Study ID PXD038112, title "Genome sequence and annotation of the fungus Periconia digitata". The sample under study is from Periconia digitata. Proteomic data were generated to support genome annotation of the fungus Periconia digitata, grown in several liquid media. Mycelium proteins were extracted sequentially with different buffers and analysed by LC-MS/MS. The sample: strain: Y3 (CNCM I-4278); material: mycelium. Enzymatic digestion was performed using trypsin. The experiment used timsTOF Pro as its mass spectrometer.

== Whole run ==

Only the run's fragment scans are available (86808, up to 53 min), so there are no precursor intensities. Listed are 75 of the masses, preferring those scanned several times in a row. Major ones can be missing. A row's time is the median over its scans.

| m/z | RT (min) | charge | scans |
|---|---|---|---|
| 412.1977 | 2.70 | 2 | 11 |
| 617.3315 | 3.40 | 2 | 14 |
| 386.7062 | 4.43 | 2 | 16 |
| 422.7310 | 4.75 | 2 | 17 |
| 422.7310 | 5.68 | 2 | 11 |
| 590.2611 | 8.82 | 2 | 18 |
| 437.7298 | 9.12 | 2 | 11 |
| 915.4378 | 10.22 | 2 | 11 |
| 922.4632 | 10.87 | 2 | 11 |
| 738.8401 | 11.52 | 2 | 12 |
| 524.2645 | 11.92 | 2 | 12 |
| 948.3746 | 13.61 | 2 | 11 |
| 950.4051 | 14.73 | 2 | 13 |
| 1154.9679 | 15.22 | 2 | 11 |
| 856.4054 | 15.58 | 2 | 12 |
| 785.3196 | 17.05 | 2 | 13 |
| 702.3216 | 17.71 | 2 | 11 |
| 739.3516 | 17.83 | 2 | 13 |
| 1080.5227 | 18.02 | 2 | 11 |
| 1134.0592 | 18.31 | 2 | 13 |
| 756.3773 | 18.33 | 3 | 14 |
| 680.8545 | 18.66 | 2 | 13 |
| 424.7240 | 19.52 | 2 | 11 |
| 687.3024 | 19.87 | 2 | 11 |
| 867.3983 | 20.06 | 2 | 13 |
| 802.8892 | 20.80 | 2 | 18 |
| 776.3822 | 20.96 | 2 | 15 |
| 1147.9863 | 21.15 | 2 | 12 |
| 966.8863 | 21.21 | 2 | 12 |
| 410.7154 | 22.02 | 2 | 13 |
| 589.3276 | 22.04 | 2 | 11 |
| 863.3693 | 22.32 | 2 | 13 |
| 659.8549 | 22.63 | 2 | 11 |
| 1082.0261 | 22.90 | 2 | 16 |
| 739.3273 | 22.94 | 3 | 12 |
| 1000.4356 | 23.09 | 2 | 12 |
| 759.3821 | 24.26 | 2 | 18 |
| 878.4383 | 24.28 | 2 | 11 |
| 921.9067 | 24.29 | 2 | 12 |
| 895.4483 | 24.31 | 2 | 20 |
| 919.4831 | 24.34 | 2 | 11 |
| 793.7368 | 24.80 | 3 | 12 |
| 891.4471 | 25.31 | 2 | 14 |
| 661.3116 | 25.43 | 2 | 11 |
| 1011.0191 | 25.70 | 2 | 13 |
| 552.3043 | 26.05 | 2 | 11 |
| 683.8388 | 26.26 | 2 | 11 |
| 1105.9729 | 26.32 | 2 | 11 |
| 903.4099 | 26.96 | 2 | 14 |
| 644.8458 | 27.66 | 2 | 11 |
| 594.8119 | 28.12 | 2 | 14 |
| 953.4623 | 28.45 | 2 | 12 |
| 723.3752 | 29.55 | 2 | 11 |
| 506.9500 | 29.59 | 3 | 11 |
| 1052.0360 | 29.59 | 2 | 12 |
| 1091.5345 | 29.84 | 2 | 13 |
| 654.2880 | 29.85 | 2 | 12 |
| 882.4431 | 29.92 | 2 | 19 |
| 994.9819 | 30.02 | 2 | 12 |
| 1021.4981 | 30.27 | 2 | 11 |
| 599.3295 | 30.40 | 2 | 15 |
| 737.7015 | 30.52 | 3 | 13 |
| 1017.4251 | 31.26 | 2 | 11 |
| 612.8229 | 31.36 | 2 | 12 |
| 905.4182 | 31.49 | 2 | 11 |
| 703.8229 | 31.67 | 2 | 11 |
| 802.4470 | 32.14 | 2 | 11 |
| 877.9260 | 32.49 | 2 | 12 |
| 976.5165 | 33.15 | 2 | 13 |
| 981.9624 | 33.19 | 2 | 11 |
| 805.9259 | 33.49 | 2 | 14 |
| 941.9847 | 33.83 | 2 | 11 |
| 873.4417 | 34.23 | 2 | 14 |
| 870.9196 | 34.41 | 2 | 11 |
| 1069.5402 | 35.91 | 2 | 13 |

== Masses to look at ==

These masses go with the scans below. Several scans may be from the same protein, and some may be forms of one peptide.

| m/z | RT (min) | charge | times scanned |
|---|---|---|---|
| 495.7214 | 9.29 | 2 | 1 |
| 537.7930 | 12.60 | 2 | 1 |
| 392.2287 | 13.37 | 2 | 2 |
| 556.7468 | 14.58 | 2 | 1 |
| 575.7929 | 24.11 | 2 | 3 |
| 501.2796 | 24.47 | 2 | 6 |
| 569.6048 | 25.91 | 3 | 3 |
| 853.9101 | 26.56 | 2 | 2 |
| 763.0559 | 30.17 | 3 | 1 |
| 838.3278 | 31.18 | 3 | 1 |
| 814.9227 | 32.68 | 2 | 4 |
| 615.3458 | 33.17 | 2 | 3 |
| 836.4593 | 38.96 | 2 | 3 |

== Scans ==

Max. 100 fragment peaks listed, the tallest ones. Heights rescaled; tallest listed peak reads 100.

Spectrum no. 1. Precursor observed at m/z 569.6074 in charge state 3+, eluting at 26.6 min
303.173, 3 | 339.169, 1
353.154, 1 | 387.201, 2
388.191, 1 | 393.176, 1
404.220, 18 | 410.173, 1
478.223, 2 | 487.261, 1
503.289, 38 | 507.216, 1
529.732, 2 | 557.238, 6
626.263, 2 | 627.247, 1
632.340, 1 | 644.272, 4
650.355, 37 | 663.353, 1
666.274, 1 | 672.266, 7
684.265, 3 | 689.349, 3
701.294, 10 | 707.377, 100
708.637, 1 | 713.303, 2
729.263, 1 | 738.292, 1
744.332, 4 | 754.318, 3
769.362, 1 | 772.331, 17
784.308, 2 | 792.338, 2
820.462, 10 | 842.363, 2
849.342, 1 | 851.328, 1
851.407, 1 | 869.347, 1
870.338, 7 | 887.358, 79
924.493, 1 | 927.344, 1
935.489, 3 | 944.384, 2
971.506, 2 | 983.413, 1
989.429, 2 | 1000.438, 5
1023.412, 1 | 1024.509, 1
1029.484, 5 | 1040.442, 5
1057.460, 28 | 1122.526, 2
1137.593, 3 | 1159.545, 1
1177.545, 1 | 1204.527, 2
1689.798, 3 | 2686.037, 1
Peptide: NTHGFSGADLGFVTQR
Probability: 99%
Ion assignments: 303.17 y2 | 353.15 b3 | 404.22 y3 | 410.17 b4 | 503.29 y4 | 557.24 b5 | 626.26 b6-H2O | 627.25 b6-NH3 | 632.34 y5-H2O | 644.27 b6 | 650.36 y5 | 684.27 b7-NH3 | 701.29 b7 | 707.38 y6 | 744.33 a8 | 754.32 b8-H2O | 772.33 b8 | 820.46 y7 | 869.35 b9-H2O | 870.34 b9-NH3 | 887.36 b9 | 935.49 y8 | 983.41 b10-NH3 | 1000.44 b10 | 1040.44 b11-NH3 | 1057.46 b11 | 1204.53 b12

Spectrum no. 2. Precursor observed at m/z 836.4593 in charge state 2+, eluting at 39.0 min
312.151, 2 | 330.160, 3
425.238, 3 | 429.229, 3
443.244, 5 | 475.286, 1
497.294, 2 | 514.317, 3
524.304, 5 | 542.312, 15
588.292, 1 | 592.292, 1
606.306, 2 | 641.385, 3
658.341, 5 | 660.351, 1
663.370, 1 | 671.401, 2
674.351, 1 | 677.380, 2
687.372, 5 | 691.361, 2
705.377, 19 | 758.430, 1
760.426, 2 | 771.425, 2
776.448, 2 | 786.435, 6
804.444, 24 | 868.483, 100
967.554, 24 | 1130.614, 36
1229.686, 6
Peptide: LDTLVYVPLPDLASR
Probability: 99%
Ion assignments: 312.15 b3-H2O | 330.16 b3 | 425.24 b4-H2O | 429.23 int. DTLV | 443.24 b4 | 475.29 y9-H2O(2+) | 514.32 a5 | 524.30 b5-H2O | 542.31 b5 | 658.34 y6 | 663.37 y12-NH3(2+) | 677.38 a6 | 687.37 b6-H2O | 705.38 b6 | 771.43 y7 | 776.45 a7 | 786.44 b7-H2O | 804.44 b7 | 868.48 y8 | 967.55 y9 | 1130.61 y10 | 1229.69 y11

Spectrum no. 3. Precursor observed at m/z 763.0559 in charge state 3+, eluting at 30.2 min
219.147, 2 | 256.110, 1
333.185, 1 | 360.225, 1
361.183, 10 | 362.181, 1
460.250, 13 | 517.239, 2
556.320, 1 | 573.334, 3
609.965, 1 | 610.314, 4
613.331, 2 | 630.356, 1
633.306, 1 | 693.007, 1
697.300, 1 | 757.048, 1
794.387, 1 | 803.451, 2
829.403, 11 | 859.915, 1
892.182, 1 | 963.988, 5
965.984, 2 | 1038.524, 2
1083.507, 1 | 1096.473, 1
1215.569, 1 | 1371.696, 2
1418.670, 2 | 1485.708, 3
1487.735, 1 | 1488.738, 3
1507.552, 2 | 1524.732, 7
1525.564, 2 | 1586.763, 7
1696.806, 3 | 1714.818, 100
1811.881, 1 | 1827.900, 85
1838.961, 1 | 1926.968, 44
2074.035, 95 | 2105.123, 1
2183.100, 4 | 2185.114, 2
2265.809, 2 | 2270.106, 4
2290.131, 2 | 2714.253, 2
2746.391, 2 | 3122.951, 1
Peptide: NVFVIGATNRPEQLDNALC[Carbamidomethyl]R
Probability: 99%
Ion assignments: 333.19 a3 | 360.23 int. FVI | 361.18 b3 | 460.25 b4 | 573.33 b5 | 613.33 b6-NH3 | 630.36 b6 | 633.31 y5 | 757.05 precursor-H2O(3+) | 829.40 y14(2+) | 963.99 y17(2+) | 1215.57 y10 | 1485.71 y12 | 1586.76 y13 | 1696.81 y15-H2O | 1714.82 y15 | 1827.90 y16 | 1926.97 y17 | 2074.04 y18

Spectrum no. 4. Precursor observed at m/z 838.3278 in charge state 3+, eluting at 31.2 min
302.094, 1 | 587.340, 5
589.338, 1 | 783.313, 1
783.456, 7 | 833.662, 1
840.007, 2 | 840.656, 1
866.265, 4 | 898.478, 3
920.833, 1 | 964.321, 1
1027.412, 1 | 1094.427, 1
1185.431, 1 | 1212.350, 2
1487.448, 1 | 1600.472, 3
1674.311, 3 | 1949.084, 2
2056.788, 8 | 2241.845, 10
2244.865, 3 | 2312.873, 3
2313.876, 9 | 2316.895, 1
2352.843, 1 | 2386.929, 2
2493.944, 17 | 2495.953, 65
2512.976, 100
Peptide: EAAGEDVDMEEAGEEDPVPELTK with an iron(III) ion in place of three protons (+52.911 Da) (unlocalised)
Probability: 40%
Ion assignments: 587.34 y5 | 783.46 y7 | 898.48 y8 | 2241.85 y20 | 2312.87 y21

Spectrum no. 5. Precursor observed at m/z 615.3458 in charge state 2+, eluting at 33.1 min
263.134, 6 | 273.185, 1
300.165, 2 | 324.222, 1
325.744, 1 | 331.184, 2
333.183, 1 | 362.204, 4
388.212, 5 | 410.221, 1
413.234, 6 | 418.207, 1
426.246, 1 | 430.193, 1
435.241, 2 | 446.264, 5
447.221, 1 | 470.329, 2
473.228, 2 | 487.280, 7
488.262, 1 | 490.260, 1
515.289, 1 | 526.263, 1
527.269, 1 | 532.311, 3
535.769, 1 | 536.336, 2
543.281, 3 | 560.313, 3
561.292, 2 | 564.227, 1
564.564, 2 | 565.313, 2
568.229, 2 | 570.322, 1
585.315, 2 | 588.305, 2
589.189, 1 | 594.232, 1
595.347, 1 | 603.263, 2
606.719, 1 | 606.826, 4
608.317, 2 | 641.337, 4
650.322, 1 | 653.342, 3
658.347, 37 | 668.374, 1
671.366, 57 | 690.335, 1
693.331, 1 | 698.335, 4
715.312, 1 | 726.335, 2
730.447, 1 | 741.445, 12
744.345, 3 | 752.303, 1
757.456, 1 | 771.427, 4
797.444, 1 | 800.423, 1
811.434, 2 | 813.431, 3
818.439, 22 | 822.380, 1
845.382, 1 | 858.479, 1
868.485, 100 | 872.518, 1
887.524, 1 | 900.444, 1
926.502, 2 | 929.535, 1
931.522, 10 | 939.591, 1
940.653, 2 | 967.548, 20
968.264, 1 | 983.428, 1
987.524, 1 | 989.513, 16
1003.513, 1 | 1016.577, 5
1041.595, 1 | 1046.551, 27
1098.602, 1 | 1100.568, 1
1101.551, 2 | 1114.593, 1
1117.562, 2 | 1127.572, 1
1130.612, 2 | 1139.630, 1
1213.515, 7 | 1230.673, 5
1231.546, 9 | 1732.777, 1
Against scan 2, the neutral mass is about 442.23 Da lighter. Shared peaks include that scan's y6, y7, y8, y9 and y10.
Peptide: VYVPLPDLASR
Probability: 99%
Ion assignments: 263.13 b2 | 333.18 y3 | 362.20 b3 | 446.26 y4 | 543.28 y5-H2O | 561.29 y5 | 606.83 precursor-NH3(2+) | 658.35 y6 | 771.43 y7 | 868.49 y8 | 967.55 y9 | 1130.61 y10

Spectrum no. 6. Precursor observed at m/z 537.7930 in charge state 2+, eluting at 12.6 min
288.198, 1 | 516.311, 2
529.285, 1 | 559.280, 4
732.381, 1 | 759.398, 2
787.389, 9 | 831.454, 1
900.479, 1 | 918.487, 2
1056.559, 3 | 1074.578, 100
Peptide: RSVTDVEIR
Probability: 99%
Ion assignments: 288.20 y2 | 516.31 y4 | 529.29 precursor-NH3(2+) | 559.28 b5 | 732.38 y6 | 759.40 a7 | 787.39 b7 | 831.45 y7 | 900.48 b8 | 918.49 y8 | 1074.58 precursor

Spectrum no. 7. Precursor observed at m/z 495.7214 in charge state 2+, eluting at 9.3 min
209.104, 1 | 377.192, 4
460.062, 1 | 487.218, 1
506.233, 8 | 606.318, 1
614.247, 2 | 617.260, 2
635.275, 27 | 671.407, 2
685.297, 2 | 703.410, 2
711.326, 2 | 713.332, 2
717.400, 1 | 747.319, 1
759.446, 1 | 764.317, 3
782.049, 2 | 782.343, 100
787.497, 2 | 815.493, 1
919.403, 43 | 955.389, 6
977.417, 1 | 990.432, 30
Peptide: AHFEEAMR
Probability: 99%
Ion assignments: 209.10 b2 | 377.19 y3 | 487.22 precursor-NH3(2+) | 506.23 y4 | 614.25 b5 | 617.26 y5-H2O | 635.28 y5 | 685.30 b6 | 782.34 y6 | 919.40 y7 | 990.43 precursor

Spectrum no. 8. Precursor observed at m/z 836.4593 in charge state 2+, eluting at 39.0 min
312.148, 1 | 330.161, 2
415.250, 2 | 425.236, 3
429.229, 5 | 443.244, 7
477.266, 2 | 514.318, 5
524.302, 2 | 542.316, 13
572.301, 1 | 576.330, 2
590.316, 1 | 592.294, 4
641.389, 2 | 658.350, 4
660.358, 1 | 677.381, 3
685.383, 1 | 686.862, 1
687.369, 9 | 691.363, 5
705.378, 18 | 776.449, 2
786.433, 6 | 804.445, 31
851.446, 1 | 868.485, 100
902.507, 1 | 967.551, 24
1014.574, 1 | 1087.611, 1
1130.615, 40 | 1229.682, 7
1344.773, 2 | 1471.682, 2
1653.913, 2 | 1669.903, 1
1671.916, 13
Same precursor as scan 2 and at about the same time. The peaks in common include that scan's b5, b6, b7, y6, y8, y9, y10 and y11.
Peptide: LDTLVYVPLPDLASR
Probability: 90%
Ion assignments: 330.16 b3 | 415.25 a4 | 425.24 b4-H2O | 429.23 int. DTLV | 443.24 b4 | 477.27 int. TLVY | 514.32 a5 | 524.30 b5-H2O | 542.32 b5 | 658.35 y6 | 677.38 a6 | 687.37 b6-H2O | 705.38 b6 | 776.45 a7 | 786.43 b7-H2O | 804.45 b7 | 868.49 y8 | 967.55 y9 | 1014.57 b9 | 1130.62 y10 | 1229.68 y11 | 1671.92 precursor

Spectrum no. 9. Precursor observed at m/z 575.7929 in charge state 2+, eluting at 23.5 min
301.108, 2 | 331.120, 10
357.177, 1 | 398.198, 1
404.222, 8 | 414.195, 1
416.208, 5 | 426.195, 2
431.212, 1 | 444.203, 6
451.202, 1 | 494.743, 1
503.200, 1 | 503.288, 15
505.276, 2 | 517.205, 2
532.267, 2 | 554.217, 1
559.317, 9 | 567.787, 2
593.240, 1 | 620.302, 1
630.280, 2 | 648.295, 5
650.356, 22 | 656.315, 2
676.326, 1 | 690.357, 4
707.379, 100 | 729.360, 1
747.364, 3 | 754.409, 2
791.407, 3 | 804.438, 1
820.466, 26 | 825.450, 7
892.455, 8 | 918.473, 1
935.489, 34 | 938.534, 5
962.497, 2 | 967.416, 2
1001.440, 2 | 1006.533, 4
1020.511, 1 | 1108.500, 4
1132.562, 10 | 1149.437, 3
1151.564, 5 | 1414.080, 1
Relative to scan 1, this peptide measures about 556.23 Da lighter. The peaks in common include scan 1's y3, y4, y5, y6, y7 and y8. Shifted by that mass: scan 1's b9 to 331.12 (b4 here), b10 to 444.20 (b5 here), b12 to 648.30 (b7 here).
Peptide: SGADLGFVTQR
Probability: 99%
Ion assignments: 331.12 b4 | 357.18 int. GADL | 404.22 y3 | 416.21 a5 | 426.20 b5-H2O | 444.20 b5 | 503.29 y4 | 532.27 y10(2+) | 620.30 a7 | 630.28 b7-H2O | 648.30 b7 | 650.36 y5 | 690.36 y6-NH3 | 707.38 y6 | 729.36 b8-H2O | 747.36 b8 | 820.47 y7 | 918.47 y8-NH3 | 935.49 y8 | 1006.53 y9

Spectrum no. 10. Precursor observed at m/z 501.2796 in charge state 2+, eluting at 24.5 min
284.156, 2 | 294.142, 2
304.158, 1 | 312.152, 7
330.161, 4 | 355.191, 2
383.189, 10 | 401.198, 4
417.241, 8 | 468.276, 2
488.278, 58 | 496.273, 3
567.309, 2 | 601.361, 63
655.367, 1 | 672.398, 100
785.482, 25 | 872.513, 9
Peptide: ESIAIAIER
Probability: 99%
Ion assignments: 304.16 y2 | 312.15 b3-H2O | 330.16 b3 | 383.19 b4-H2O | 401.20 b4 | 417.24 y3 | 488.28 y4 | 496.27 b5-H2O | 567.31 b6-H2O | 601.36 y5 | 655.37 y6-NH3 | 672.40 y6 | 785.48 y7 | 872.51 y8

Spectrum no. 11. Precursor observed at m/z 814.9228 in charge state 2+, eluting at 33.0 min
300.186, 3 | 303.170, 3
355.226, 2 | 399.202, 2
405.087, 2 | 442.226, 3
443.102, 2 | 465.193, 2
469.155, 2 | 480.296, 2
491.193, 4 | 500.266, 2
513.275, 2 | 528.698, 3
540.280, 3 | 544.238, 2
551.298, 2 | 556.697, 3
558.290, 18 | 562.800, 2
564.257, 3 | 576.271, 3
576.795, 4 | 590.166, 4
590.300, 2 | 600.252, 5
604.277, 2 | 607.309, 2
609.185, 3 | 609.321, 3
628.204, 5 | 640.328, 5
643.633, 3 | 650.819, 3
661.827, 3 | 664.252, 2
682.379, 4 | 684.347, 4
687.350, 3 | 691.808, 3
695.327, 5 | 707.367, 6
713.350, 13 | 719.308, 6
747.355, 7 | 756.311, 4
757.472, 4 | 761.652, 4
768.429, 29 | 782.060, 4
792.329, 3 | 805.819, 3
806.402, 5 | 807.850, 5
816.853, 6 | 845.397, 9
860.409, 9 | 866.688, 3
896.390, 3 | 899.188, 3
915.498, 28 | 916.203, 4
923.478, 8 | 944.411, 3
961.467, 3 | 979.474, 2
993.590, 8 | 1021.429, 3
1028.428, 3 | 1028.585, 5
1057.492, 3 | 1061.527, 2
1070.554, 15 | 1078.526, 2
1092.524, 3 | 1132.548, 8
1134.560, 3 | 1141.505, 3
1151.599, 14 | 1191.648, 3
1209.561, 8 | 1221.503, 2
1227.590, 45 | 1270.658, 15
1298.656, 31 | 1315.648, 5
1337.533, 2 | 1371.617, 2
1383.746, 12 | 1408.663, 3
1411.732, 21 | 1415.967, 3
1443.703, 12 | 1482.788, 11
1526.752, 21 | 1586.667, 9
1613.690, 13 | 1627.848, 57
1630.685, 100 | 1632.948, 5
Peptide: KTPVAPDVDVEFIAQ
Probability: 55%
Ion assignments: 607.31 y5 | 806.40 precursor-NH3(2+) | 923.48 b9 | 1132.55 y10 | 1134.56 b11-NH3 | 1151.60 b11 | 1270.66 a12 | 1298.66 b12 | 1383.75 a13 | 1411.73 b13 | 1482.79 b14

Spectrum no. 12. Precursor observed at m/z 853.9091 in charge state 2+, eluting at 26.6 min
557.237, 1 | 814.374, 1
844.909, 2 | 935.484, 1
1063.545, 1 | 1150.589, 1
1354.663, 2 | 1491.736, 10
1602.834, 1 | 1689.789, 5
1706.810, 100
Peptide: NTHGFSGADLGFVTQR
Probability: 90%
Ion assignments: 557.24 b5 | 844.91 precursor-H2O(2+) | 935.48 y8 | 1063.55 y10 | 1150.59 y11 | 1354.66 y13 | 1491.74 y14 | 1706.81 precursor

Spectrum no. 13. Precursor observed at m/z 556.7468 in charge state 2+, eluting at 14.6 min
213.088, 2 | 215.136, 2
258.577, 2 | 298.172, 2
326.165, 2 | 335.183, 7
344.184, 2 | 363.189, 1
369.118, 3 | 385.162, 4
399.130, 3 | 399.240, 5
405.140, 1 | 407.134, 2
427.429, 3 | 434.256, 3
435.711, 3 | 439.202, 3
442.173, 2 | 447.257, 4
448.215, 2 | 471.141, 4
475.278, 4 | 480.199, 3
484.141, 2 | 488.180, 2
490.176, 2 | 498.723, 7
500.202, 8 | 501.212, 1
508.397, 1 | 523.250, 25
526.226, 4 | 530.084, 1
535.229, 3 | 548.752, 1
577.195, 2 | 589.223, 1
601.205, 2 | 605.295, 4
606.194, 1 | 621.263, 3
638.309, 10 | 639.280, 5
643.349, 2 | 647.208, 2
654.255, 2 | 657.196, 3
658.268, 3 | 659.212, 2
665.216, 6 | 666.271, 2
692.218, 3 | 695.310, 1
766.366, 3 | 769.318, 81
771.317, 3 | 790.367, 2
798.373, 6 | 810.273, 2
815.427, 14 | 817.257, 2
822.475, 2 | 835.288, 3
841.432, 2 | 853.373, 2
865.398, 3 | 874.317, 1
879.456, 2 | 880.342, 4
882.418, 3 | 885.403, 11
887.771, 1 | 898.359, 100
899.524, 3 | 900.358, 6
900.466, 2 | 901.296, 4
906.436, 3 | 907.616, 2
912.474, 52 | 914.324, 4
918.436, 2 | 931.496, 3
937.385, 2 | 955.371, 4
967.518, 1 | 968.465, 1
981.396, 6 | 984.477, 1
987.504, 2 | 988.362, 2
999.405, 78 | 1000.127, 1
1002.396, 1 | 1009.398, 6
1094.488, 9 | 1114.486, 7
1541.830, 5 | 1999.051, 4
Peptide: LTEMDGMTSK
Probability: 70%
Ion assignments: 215.14 b2 | 326.17 b3-H2O | 344.18 b3 | 385.16 y7(2+) | 405.14 int. DGMT | 448.22 y4-H2O | 500.20 y9(2+) | 523.25 y5 | 769.32 y7 | 880.34 y8-H2O | 898.36 y8 | 981.40 y9-H2O | 999.41 y9

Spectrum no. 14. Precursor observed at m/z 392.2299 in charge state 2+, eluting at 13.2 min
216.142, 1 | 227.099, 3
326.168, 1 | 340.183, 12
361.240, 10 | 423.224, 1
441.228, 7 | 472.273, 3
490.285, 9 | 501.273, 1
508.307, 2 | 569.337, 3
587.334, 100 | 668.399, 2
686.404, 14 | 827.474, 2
Peptide: PVPELTK
Probability: 99%
Ion assignments: 227.10 int. PE | 326.17 int. VPE | 340.18 int. PEL | 361.24 y3 | 423.22 b4 | 441.23 int. PELT | 472.27 y4-H2O | 490.29 y4 | 569.34 y5-H2O | 587.33 y5 | 668.40 y6-H2O | 686.40 y6

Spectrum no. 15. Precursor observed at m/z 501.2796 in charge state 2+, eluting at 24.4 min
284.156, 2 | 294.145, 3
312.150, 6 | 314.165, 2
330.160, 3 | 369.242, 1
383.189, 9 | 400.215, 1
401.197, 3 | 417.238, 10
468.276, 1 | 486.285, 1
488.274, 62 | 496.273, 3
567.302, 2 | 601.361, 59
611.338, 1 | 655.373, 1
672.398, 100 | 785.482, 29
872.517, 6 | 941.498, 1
The same precursor as scan 10 and at about the same time. Recurring here: scan 10's b3, b4, y3, y4, y5, y6, y7 and y8.
Peptide: ESIAIAIER
Probability: 99%
Ion assignments: 312.15 b3-H2O | 314.17 int. AIE | 330.16 b3 | 369.24 int. IAIA | 383.19 b4-H2O | 400.22 y3-NH3 | 401.20 b4 | 417.24 y3 | 488.27 y4 | 496.27 b5-H2O | 567.30 b6-H2O | 601.36 y5 | 655.37 y6-NH3 | 672.40 y6 | 785.48 y7 | 872.52 y8

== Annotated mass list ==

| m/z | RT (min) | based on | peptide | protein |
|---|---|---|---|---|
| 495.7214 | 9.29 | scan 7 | AHFEEAMR | Cell division control protein 48 (A0A9W4XYZ5) |
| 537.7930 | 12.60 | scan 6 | RSVTDVEIR | Cell division control protein 48 (A0A9W4XYZ5) |
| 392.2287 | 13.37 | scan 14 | PVPELTK | Cell division control protein 48 (A0A9W4XYZ5) |
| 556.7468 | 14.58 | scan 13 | LTEMDGMTSK (uncertain) | Cell division control protein 48 (A0A9W4XYZ5), if the peptide is right |
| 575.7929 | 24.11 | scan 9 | SGADLGFVTQR | Cell division control protein 48 (A0A9W4XYZ5) |
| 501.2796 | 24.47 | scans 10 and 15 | ESIAIAIER | Cell division control protein 48 (A0A9W4XYZ5) |
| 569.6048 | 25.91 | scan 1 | NTHGFSGADLGFVTQR | Cell division control protein 48 (A0A9W4XYZ5) |
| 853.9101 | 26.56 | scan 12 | NTHGFSGADLGFVTQR | Cell division control protein 48 (A0A9W4XYZ5) |
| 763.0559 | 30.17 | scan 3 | NVFVIGATNRPEQLDNALC[Carbamidomethyl]R | Cell division control protein 48 (A0A9W4XYZ5) |
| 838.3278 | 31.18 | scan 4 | EAAGEDVDMEEAGEEDPVPELTK and an iron(III) ion in place of three protons (+52.911 Da), position not fixed by the fragments (only a guess) | Cell division control protein 48 (A0A9W4XYZ5), if the peptide is right |
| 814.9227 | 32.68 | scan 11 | KTPVAPDVDVEFIAQ (uncertain) | Cell division control protein 48 (A0A9W4XYZ5), if the peptide is right |
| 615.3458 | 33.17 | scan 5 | VYVPLPDLASR | Cell division control protein 48 (A0A9W4XYZ5) |
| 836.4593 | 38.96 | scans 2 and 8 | LDTLVYVPLPDLASR | Cell division control protein 48 (A0A9W4XYZ5) |

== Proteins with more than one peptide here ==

- Scans 1, 2, 3, 5, 6, 7, 8, 9, 10, 12, 14 and 15: 9 peptides of Cell division control protein 48 (PDIGIT_LOCUS14113, A0A9W4XYZ5). These scans cover residues 634-653, 657-671, 696-711, 719-727, 748-762 and 766-774 of its 819 residues. Scans 4, 11 and 13 may belong here too.